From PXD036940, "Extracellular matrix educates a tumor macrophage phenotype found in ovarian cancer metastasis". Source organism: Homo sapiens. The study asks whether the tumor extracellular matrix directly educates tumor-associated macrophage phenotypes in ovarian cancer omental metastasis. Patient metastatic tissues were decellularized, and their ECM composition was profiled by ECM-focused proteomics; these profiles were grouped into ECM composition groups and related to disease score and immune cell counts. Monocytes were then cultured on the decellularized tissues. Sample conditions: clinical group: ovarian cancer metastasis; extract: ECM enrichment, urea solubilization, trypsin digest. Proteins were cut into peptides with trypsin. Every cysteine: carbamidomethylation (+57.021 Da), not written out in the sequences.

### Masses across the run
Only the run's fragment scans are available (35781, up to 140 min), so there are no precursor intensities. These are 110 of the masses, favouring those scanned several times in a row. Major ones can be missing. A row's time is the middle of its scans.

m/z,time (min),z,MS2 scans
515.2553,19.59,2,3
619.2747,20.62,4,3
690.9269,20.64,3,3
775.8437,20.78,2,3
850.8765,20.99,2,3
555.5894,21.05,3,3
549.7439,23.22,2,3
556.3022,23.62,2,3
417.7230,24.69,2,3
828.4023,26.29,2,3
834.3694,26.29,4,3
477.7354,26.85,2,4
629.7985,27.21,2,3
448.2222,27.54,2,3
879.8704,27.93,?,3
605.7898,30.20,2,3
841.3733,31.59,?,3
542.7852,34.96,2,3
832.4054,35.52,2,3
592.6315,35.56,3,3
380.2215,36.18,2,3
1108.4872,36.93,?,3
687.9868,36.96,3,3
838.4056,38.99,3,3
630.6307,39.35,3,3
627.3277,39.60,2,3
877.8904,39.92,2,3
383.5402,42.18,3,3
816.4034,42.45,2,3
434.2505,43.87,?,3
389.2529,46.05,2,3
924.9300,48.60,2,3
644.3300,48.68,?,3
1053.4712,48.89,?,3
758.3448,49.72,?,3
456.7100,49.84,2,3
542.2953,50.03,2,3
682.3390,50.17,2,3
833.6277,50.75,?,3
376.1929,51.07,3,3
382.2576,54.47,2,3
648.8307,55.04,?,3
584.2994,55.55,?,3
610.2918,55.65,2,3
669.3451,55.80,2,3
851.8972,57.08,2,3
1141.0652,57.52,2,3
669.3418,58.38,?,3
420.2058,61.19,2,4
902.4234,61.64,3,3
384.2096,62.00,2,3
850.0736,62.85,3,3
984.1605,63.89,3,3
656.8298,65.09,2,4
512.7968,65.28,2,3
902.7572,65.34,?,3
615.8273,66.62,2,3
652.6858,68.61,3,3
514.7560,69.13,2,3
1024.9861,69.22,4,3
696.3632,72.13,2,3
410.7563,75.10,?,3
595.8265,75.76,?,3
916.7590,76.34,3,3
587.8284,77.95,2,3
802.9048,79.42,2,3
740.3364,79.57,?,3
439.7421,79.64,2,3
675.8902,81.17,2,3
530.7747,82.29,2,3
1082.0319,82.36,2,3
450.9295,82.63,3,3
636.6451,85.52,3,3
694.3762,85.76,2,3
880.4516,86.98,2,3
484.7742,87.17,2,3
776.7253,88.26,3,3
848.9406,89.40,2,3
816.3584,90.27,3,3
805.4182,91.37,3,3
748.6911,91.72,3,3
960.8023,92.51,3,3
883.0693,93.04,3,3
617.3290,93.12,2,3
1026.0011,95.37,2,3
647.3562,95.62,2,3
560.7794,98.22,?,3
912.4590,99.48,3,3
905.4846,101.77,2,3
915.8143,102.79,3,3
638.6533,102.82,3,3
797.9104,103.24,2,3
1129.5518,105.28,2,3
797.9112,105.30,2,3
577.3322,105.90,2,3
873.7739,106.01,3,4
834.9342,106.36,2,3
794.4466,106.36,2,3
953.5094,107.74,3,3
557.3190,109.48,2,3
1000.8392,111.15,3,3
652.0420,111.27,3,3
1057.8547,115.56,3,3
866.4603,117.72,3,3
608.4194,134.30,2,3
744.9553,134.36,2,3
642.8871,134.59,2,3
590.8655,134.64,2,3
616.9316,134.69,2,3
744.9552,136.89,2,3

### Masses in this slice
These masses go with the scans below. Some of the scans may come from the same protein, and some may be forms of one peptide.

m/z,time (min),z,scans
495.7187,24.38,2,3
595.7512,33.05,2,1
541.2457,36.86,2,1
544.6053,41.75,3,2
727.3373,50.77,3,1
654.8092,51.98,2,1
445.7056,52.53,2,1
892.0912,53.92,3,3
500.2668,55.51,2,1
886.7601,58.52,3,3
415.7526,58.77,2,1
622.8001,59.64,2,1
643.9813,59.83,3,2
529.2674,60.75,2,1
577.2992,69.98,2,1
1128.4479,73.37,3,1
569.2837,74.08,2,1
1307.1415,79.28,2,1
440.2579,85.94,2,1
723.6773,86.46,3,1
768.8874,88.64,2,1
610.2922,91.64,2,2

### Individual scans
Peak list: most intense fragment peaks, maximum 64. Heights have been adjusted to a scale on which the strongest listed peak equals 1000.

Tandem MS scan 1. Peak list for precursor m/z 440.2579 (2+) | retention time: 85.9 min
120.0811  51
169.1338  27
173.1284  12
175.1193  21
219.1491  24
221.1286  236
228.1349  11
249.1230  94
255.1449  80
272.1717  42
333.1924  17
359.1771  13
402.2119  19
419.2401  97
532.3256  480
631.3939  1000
Candidates:
1. TFVLFPR (near certain)
Protein: Actin-related protein 2/3 complex subunit 2 (ARPC2, O15144)
Fragment assignments: {"120.08": "F immonium", "175.12": "y1", "221.13": "a2", "249.12": "b2", "255.14": "y2-NH3", "272.17": "y2", "402.21": "y3-NH3", "419.24": "y3", "532.33": "y4", "631.39": "y5"}

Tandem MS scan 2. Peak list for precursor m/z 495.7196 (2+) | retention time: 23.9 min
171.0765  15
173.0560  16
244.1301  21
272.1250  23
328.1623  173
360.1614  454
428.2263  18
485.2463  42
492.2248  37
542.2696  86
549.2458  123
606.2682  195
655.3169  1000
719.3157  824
Candidates:
1. DGVP(+15.99)GGP(+15.99)GM(+15.99)R (likely)
Protein: Collagen alpha-1(III) chain (COL3A1, P02461), if the peptide is right
Fragment assignments: {"171.08": "int P(+15.99)G", "173.06": "b2", "244.13": "a3", "272.13": "b3", "328.16": "y7-CH4SO²⁺", "360.16": "y7²⁺", "428.23": "y4-CH4SO", "485.25": "y5-CH4SO", "492.22": "y4", "542.27": "y6-CH4SO", "549.25": "y5", "606.27": "y6", "655.32": "y7-CH4SO", "719.32": "y7"}

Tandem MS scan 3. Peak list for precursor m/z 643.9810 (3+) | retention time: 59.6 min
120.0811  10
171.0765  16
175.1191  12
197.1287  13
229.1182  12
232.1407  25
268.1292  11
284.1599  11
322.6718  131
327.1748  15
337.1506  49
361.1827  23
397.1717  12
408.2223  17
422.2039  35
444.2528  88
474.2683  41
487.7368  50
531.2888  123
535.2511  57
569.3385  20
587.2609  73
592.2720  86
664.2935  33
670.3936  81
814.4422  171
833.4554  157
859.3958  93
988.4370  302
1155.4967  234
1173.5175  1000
Candidates:
1. GPP(+15.99)GPP(+15.99)GPP(+15.99)GEQGLP(+15.99)GLEGR (toss-up)
2. GP(+15.99)PGPP(+15.99)GPP(+15.99)GEQGLP(+15.99)GLEGR (long shot)
The doubt is over which residue is modified.
Protein: Collagen alpha-3(V) chain (COL5A3, P25940), if the peptide is right
Fragment assignments, taking the likeliest candidate: {"171.08": "int P(+15.99)G", "175.12": "y1", "232.14": "y2", "268.13": "b3", "284.16": "int GLP(+15.99)", "322.67": "y6²⁺", "361.18": "y3", "397.17": "int PP(+15.99)GE", "422.20": "b5", "474.27": "y4", "531.29": "y5", "535.25": "b6", "592.27": "b7", "814.44": "y8", "859.40": "b10", "988.44": "b11", "1155.50": "b13-H2O", "1173.52": "b13"}

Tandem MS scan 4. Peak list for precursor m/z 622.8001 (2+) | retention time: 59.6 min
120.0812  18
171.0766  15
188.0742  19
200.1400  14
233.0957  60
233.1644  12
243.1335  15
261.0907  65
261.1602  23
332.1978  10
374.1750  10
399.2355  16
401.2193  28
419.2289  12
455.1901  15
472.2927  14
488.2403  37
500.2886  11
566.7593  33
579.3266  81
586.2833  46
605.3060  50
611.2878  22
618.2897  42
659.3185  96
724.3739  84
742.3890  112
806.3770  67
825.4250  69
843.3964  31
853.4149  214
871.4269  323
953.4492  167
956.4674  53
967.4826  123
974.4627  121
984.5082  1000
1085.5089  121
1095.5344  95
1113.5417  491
Candidates:
1. MELERPGGNEI (near certain)
Protein: Fibrinogen alpha chain (FGA, P02671)
Fragment assignments: {"233.10": "a2", "243.13": "y2-H2O", "261.09": "b2", "374.18": "b3", "399.24": "int LER", "455.19": "int PGGNE", "586.28": "y6", "659.32": "b5", "724.37": "y7-H2O", "742.39": "y7", "853.41": "y8-H2O", "871.43": "y8", "967.48": "y9-NH3", "984.51": "y9", "1095.53": "y10-H2O"}

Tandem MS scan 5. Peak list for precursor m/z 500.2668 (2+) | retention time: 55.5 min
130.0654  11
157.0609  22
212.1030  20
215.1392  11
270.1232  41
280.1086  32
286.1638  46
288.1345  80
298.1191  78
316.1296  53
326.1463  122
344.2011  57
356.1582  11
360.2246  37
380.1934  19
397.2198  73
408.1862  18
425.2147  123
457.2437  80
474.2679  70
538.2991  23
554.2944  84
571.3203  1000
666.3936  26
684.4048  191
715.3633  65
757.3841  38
Candidates:
1. EWIPNNVK (near certain)
Protein: Tubulin beta chain (TUBB, P07437) (or a close relative)
Fragment assignments: {"212.10": "int PN", "286.16": "y5²⁺", "288.13": "a2", "298.12": "b2-H2O", "316.13": "b2", "326.15": "int PNN", "360.22": "y3", "425.21": "int PNNV", "457.24": "y4-NH3", "474.27": "y4", "554.29": "y5-NH3", "571.32": "y5", "684.40": "y6"}

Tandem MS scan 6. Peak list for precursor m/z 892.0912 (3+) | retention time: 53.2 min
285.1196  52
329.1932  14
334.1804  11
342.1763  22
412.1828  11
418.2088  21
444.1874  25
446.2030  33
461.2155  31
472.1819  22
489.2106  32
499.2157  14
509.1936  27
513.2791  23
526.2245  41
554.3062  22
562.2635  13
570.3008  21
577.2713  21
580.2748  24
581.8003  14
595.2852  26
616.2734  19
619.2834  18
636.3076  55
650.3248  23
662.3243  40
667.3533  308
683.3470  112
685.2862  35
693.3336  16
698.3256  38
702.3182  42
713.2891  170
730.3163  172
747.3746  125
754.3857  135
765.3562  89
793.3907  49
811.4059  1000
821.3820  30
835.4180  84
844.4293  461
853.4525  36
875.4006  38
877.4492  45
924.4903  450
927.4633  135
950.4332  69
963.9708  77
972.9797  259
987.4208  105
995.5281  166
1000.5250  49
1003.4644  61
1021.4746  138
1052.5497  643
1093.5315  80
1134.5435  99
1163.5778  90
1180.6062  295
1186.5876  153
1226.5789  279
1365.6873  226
Candidates:
1. GFP(+15.99)GNP(+15.99)GAP(+15.99)GSPGPAGQQGAIGSPGP(+15.99)AGPR (long shot)
2. GFP(+15.99)GNP(+15.99)GAP(+15.99)GSPGPAGQQGAIGSP(+15.99)GPAGPR (long shot)
The doubt is over which residue is modified.
Protein: Collagen alpha-1(III) chain (COL3A1, P02461), if the peptide is right
Fragment assignments, taking the likeliest candidate: {"285.12": "int P(+15.99)GN", "329.19": "y3", "334.18": "y7²⁺", "412.18": "int P(+15.99)GAP(+15.99)G", "461.22": "a5", "472.18": "b5-NH3", "489.21": "b5", "499.22": "int P(+15.99)GAP(+15.99)GS", "513.28": "y5", "526.22": "int P(+15.99)GNP(+15.99)GA", "570.30": "y6", "581.80": "y13-H2O²⁺", "650.32": "y7-NH3", "667.35": "y7", "683.35": "y15²⁺", "702.32": "a8", "713.29": "b8-NH3", "730.32": "b8", "754.39": "y8", "793.39": "y9-H2O", "811.41": "y9", "835.42": "y19-H2O²⁺", "844.43": "y19²⁺", "924.49": "y10", "963.97": "y22-H2O²⁺", "972.98": "y22²⁺", "987.42": "b11", "995.53": "y11", "1052.55": "y12", "1093.53": "y25²⁺", "1163.58": "y13-NH3", "1180.61": "y13", "1226.58": "y28-H2O²⁺", "1365.69": "y15"}

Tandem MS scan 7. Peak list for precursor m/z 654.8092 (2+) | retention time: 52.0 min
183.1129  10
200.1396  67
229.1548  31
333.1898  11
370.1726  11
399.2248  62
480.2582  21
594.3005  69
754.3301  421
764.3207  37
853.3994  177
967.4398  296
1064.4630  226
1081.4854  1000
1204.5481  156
Candidates:
1. NINNVCNFASR (near certain)
Protein: Collagen alpha-1(IV) chain (COL4A1, P02462) (or a close relative)
Fragment assignments: {"200.14": "a2", "333.19": "y3", "480.26": "y4", "594.30": "y5", "754.33": "y6", "853.40": "y7", "967.44": "y8", "1064.46": "y9-NH3", "1081.49": "y9"}

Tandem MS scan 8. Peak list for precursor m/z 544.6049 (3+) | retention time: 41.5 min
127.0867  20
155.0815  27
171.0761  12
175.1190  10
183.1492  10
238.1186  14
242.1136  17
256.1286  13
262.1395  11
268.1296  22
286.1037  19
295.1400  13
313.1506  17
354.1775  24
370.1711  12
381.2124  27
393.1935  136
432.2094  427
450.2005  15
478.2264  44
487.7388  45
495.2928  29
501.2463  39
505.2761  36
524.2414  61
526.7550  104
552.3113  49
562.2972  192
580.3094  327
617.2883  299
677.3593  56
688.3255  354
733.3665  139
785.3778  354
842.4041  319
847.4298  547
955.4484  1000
Candidates:
1. GPTGPIGPP(+15.99)GPAGQP(+15.99)GDK (likely)
Protein: Collagen alpha-1(III) chain (COL3A1, P02461), if the peptide is right
Fragment assignments: {"127.09": "a2", "155.08": "b2", "171.08": "int P(+15.99)G", "238.12": "b3-H2O", "242.11": "int QP(+15.99)", "256.13": "b3", "262.14": "y2", "268.13": "int GPP(+15.99)", "286.10": "int P(+15.99)GD", "295.14": "b4-H2O", "313.15": "b4", "354.18": "int PAGQ", "370.17": "int AGQP(+15.99)", "381.21": "int IGPP(+15.99)", "393.19": "y8²⁺", "432.21": "y4", "478.23": "y10²⁺", "505.28": "b6-H2O", "526.76": "y11²⁺", "552.31": "a7", "562.30": "b7-H2O", "580.31": "b7", "617.29": "y6", "677.36": "b8", "688.33": "y7", "785.38": "y8", "842.40": "y9", "847.43": "b10", "955.45": "y10"}

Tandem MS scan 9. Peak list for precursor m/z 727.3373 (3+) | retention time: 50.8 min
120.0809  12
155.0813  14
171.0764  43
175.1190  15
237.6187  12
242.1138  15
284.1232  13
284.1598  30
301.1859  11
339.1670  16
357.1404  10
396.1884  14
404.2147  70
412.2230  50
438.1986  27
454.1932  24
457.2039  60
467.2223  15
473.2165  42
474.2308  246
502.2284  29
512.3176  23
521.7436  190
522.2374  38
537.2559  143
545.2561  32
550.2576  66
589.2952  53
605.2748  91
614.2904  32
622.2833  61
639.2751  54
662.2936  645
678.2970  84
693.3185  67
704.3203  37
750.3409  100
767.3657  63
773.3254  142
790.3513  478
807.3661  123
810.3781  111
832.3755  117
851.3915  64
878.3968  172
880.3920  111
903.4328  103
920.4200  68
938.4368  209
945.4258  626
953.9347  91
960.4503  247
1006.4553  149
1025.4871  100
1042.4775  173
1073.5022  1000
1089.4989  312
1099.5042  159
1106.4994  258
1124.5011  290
Candidates:
1. GAAGP(+15.99)P(+15.99)GPP(+15.99)GAAGTP(+15.99)GLQGMP(+15.99)GER (toss-up)
2. GAAGPP(+15.99)GP(+15.99)P(+15.99)GAAGTP(+15.99)GLQGMP(+15.99)GER (long shot)
The doubt is over which residue is modified.
Protein: Collagen alpha-1(III) chain (COL3A1, P02461), if the peptide is right
Fragment assignments, taking the likeliest candidate: {"155.08": "int GP", "171.08": "int GP(+15.99)", "175.12": "y1", "237.62": "y4²⁺", "242.11": "int AGP(+15.99)", "284.12": "int GP(+15.99)P(+15.99)", "284.16": "int P(+15.99)GL", "339.17": "int PP(+15.99)GA", "438.20": "int P(+15.99)GPP(+15.99)G", "457.20": "y4-NH3", "467.22": "int PP(+15.99)GAAG", "474.23": "y4", "522.24": "b7-H2O", "537.26": "y10²⁺", "605.27": "y5", "662.29": "y6", "750.34": "b9", "773.33": "y7-NH3", "790.35": "y7", "807.37": "b10", "878.40": "b11", "903.43": "y8", "953.93": "y20-NH3²⁺", "960.45": "y9", "1006.46": "b13", "1073.50": "y10", "1089.50": "b14-H2O"}

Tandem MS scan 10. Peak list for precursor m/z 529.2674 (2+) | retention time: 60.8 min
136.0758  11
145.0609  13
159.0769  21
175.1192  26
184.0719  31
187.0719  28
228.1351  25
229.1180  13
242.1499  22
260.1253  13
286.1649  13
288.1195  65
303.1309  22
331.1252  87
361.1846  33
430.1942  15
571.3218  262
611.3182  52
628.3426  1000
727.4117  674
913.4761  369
Candidates:
1. (+43.01)-TGEVGPLGER (very likely)
Protein: Collagen alpha-3(V) chain (COL5A3, P25940)
Fragment assignments: {"145.06": "b1", "159.08": "int GE-CO", "175.12": "y1", "184.07": "b2-H2O", "187.07": "int GE", "229.12": "int EV", "286.16": "y5²⁺", "303.13": "a3", "331.13": "b3", "361.18": "y3", "430.19": "b4", "571.32": "y5", "611.32": "y6-NH3", "628.34": "y6", "727.41": "y7", "913.48": "y9"}

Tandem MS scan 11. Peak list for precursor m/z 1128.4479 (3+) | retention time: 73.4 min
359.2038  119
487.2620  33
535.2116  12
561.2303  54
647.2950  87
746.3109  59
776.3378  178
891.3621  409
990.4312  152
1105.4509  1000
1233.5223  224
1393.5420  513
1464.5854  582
Candidates:
1. TGGSSYTCSCLPGFSGDGQACQDVDECQPSR (very likely)
Protein: Nidogen-1 (NID1, P14543)
Fragment assignments: {"359.20": "y3", "487.26": "y4", "535.21": "b6-H2O", "561.23": "int PGFSGD", "647.30": "y5", "776.34": "y6", "891.36": "y7", "990.43": "y8", "1105.45": "y9", "1233.52": "y10", "1393.54": "y11", "1464.59": "y12"}

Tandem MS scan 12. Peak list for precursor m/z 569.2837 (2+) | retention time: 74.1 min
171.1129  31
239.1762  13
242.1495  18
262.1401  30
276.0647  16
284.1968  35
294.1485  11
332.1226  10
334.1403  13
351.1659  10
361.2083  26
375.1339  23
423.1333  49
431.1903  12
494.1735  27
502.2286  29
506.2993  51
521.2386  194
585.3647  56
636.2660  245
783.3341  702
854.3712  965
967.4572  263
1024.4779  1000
Candidates:
1. IGLAFDCVDK (near certain)
Protein: Nidogen-1 (NID1, P14543)
Fragment assignments: {"171.11": "b2", "242.15": "int GLA", "262.14": "y2", "276.06": "int DC", "284.20": "b3", "334.14": "int AFD", "361.21": "y3", "375.13": "int DCV", "423.13": "int FDC", "494.17": "int AFDC", "521.24": "y4", "636.27": "y5", "783.33": "y6", "854.37": "y7", "967.46": "y8", "1024.48": "y9"}

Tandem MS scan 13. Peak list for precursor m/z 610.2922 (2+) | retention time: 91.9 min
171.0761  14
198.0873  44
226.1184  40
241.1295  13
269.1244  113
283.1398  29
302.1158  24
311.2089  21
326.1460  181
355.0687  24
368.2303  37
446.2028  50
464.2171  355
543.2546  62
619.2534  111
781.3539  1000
Candidates: no reliable match

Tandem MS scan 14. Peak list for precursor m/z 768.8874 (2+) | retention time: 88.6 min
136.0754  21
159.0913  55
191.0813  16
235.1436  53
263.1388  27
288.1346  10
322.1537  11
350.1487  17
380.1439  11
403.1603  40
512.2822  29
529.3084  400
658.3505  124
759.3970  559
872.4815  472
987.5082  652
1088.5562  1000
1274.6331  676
Candidates:
1. VYWTDITEPSIGR (near certain)
Protein: Nidogen-1 (NID1, P14543)
Fragment assignments: {"136.08": "Y immonium", "159.09": "W immonium", "235.14": "a2", "263.14": "b2", "288.13": "int WT", "322.15": "int YW-CO", "350.15": "int YW", "403.16": "int WTD", "512.28": "y5-NH3", "529.31": "y5", "658.35": "y6", "759.40": "y7", "872.48": "y8", "987.51": "y9", "1088.56": "y10", "1274.63": "y11"}

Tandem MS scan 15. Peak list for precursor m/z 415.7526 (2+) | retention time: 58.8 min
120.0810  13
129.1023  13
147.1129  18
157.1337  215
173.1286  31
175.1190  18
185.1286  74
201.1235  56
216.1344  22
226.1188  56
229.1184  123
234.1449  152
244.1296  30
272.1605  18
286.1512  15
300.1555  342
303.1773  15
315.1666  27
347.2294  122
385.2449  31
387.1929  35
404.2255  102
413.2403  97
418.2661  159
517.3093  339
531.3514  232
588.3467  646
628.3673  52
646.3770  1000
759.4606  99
Candidates:
1. ALDLAISK (near certain)
Protein: Nidogen-1 (NID1, P14543)
Fragment assignments: {"129.10": "y1-H2O", "147.11": "y1", "157.13": "a2", "185.13": "b2", "201.12": "y4-NH3²⁺", "216.13": "y2-H2O", "229.12": "int LD", "234.14": "y2", "272.16": "a3", "300.16": "b3", "347.23": "y3", "385.24": "a4", "413.24": "b4", "418.27": "y4", "531.35": "y5", "628.37": "y6-H2O", "646.38": "y6", "759.46": "y7"}

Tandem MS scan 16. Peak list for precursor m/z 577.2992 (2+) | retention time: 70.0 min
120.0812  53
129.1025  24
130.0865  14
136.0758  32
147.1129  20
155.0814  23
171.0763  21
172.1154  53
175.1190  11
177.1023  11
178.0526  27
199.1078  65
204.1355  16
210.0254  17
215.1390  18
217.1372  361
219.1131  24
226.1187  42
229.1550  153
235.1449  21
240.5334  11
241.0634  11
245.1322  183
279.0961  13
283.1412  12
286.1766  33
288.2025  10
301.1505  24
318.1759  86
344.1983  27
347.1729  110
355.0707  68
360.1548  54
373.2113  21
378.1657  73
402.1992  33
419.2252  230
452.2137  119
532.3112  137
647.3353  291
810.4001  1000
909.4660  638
Candidates:
1. MLVYDITNGK (near certain)
Protein: Ras-related protein Rab-10 (RAB10, P61026)
Fragment assignments: {"129.10": "y1-H2O", "130.09": "y1-NH3", "136.08": "Y immonium", "147.11": "y1", "204.14": "y2", "215.14": "int IT", "217.14": "a2", "245.13": "b2", "279.10": "int YD", "301.15": "y3-NH3", "318.18": "y3", "344.20": "b3", "378.17": "int VYD", "402.20": "y4-NH3", "419.23": "y4", "532.31": "y5", "647.34": "y6", "810.40": "y7", "909.47": "y8"}

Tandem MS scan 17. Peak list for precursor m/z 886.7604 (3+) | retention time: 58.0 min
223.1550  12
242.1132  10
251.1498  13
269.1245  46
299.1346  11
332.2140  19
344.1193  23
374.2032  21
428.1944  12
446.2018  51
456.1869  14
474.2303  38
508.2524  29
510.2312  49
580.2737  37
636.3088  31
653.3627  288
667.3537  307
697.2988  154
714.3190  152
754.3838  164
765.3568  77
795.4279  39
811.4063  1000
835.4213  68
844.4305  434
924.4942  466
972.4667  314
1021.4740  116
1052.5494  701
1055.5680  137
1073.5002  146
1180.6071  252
Candidates:
1. GFPGNP(+15.99)GAP(+15.99)GSPGPAGQQGAIGSP(+15.99)GPAGPR (long shot)
Protein: Collagen alpha-1(III) chain (COL3A1, P02461), if the peptide is right
Fragment assignments: {"242.11": "int P(+15.99)GA", "269.12": "int PGN", "299.13": "int GAP(+15.99)G", "456.19": "b5-NH3", "508.25": "int PGPAGQ", "510.23": "int PGNP(+15.99)GA", "667.35": "y7", "697.30": "b8-NH3", "714.32": "b8", "754.38": "y8", "811.41": "y9", "835.42": "y19-H2O²⁺", "844.43": "y19²⁺", "924.49": "y10", "1052.55": "y12", "1180.61": "y13"}

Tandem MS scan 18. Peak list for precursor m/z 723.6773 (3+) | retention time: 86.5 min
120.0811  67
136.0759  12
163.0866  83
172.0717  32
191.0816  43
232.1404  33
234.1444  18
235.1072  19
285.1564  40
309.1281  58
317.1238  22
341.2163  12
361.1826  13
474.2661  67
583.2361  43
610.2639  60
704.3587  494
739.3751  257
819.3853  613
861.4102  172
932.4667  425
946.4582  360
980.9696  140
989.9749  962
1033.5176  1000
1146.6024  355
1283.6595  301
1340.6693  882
Candidates:
1. (+43.01)-FSGIDEHGHLTIDTELEGR (very likely)
Protein: Nidogen-1 (NID1, P14543)
Fragment assignments: {"120.08": "F immonium", "163.09": "a1", "191.08": "b1", "232.14": "y2", "317.12": "b3-H2O", "361.18": "y3", "474.27": "y4", "704.36": "y6", "739.38": "y13²⁺", "819.39": "y7", "861.41": "y15²⁺", "932.47": "y8", "946.46": "y17²⁺", "980.97": "y18-H2O²⁺", "989.97": "y18²⁺", "1033.52": "y9", "1146.60": "y10", "1283.66": "y11", "1340.67": "y12"}

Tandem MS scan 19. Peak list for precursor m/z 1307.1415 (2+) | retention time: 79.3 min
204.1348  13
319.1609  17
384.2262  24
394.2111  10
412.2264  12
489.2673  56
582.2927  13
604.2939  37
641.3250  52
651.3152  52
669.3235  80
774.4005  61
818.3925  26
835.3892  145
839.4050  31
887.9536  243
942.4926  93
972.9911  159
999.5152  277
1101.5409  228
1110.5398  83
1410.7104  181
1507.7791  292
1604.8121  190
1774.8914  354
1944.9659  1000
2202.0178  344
Candidates:
1. GPSGLP(+15.99)GSP(+15.99)GPP(+15.99)GPP(+15.99)GIQGPAGLDGLDGK (long shot)
Protein: Collagen alpha-1(XVI) chain (COL16A1, Q07092), if the peptide is right
Fragment assignments: {"204.13": "y2", "319.16": "y3", "384.23": "a5", "394.21": "b5-H2O", "412.23": "b5", "489.27": "y5", "582.29": "b7", "604.29": "y6", "641.33": "a8", "651.32": "b8-H2O", "669.32": "b8", "774.40": "y8", "887.95": "y19²⁺", "942.49": "y10", "972.99": "y21²⁺", "999.52": "y11", "1101.54": "y24²⁺", "1110.54": "y12-NH3", "1410.71": "y15", "1507.78": "y16", "1774.89": "y19", "1944.97": "y21"}

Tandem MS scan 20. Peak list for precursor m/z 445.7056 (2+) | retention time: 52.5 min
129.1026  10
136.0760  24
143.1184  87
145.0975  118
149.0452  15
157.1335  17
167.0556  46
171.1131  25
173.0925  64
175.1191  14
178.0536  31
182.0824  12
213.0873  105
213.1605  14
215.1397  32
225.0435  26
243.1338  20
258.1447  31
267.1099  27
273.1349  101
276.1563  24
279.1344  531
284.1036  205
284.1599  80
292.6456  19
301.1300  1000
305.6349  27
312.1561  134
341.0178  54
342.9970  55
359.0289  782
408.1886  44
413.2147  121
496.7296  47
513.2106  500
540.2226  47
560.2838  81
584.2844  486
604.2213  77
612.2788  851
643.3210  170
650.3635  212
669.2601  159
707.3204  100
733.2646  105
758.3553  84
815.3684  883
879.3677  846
Candidates:
1. YHPDVPY (very likely)
Protein: Band 3 anion transport protein (SLC4A1, P02730)
Fragment assignments: {"136.08": "Y immonium", "182.08": "y1", "273.13": "a2", "279.13": "y2", "301.13": "b2", "312.16": "int PDV", "513.21": "b4", "584.28": "a5", "612.28": "b5"}

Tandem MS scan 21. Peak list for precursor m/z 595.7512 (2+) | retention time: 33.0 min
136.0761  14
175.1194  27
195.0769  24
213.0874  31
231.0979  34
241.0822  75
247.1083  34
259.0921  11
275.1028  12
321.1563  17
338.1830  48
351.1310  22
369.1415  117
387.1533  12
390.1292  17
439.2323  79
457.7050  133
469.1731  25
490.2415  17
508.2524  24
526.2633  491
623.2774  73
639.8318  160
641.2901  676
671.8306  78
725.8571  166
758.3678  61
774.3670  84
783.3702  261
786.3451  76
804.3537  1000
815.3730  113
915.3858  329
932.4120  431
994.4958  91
Candidates:
1. EEQYN(+0.98)STYR (near certain)
Protein: Immunoglobulin gamma-1 heavy chain (P0DOX5) (or a close relative)
Fragment assignments: {"136.08": "Y immonium", "175.12": "y1", "231.10": "a2", "241.08": "b2-H2O", "259.09": "b2", "321.16": "y2-NH3", "338.18": "y2", "369.14": "b3-H2O", "387.15": "b3", "439.23": "y3", "457.71": "y7-H2O²⁺", "508.25": "y4-H2O", "526.26": "y4", "623.28": "y5-H2O", "641.29": "y5", "786.35": "y6-H2O", "804.35": "y6", "915.39": "y7-NH3", "932.41": "y7"}

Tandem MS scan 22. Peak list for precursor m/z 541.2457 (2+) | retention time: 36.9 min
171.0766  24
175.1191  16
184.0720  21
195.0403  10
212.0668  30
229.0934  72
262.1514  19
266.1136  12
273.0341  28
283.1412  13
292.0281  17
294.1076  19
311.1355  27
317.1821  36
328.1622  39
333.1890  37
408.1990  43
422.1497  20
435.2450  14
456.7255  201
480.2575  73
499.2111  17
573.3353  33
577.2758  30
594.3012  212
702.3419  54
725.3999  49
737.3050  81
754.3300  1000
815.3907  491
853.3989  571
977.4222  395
Against scan 7, the neutral mass is about 227.13 Da lighter. The peaks in common include scan 7's y3, y4, y5, y6 and y7.
Candidates:
1. NNVCNFASR (near certain)
Protein: Collagen alpha-1(IV) chain (COL4A1, P02462) (or a close relative)
Fragment assignments: {"175.12": "y1", "212.07": "b2-NH3", "229.09": "b2", "262.15": "y2", "311.14": "b3-NH3", "328.16": "b3", "333.19": "y3", "422.15": "int CNF", "480.26": "y4", "577.28": "y5-NH3", "594.30": "y5", "737.31": "y6-NH3", "754.33": "y6", "853.40": "y7"}

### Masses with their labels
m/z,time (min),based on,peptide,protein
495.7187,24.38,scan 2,DGVP(+15.99)GGP(+15.99)GM(+15.99)R (uncertain),"COL3A1, if the peptide is right"
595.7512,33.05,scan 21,EEQYN(+0.98)STYR,Immunoglobulin gamma-1 heavy chain (P0DOX5) (or a close relative)
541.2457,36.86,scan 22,NNVCNFASR,COL4A1 (or a close relative)
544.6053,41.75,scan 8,GPTGPIGPP(+15.99)GPAGQP(+15.99)GDK (uncertain),"COL3A1, if the peptide is right"
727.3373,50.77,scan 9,GAAGP(+15.99)P(+15.99)GPP(+15.99)GAAGTP(+15.99)GLQGMP(+15.99)GER (only a guess),"COL3A1, if the peptide is right"
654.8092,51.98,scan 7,NINNVCNFASR,COL4A1 (or a close relative)
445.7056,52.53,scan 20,YHPDVPY,SLC4A1
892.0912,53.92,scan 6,GFP(+15.99)GNP(+15.99)GAP(+15.99)GSPGPAGQQGAIGSPGP(+15.99)AGPR (only a guess),"COL3A1, if the peptide is right"
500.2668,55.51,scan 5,EWIPNNVK,TUBB (or a close relative)
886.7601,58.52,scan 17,GFPGNP(+15.99)GAP(+15.99)GSPGPAGQQGAIGSP(+15.99)GPAGPR (only a guess),"COL3A1, if the peptide is right"
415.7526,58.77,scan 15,ALDLAISK,NID1
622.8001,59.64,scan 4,MELERPGGNEI,FGA
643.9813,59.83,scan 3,GPP(+15.99)GPP(+15.99)GPP(+15.99)GEQGLP(+15.99)GLEGR (only a guess),"COL5A3, if the peptide is right"
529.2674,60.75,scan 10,(+43.01)-TGEVGPLGER,COL5A3
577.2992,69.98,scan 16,MLVYDITNGK,RAB10
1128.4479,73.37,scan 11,TGGSSYTCSCLPGFSGDGQACQDVDECQPSR,NID1
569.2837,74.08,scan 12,IGLAFDCVDK,NID1
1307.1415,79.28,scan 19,GPSGLP(+15.99)GSP(+15.99)GPP(+15.99)GPP(+15.99)GIQGPAGLDGLDGK (only a guess),"COL16A1, if the peptide is right"
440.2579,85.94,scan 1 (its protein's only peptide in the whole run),TFVLFPR,ARPC2 (rests on one peptide)
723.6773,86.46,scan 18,(+43.01)-FSGIDEHGHLTIDTELEGR,NID1
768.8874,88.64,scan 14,VYWTDITEPSIGR,NID1
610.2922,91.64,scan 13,not assigned,-

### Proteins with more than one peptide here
- Scans 7 and 22: 2 peptides of Collagen alpha-1(IV) chain (COL4A1, P02462). These scans cover residues 1506-1516 of its 1669 residues. Each could also come from a close relative.
- Scans 11, 12, 14, 15 and 18: 5 peptides of Nidogen-1 (NID1, P14543). These scans cover residues 537-555, 780-810, 981-990, 992-1004 and 1175-1182 of its 1247 residues.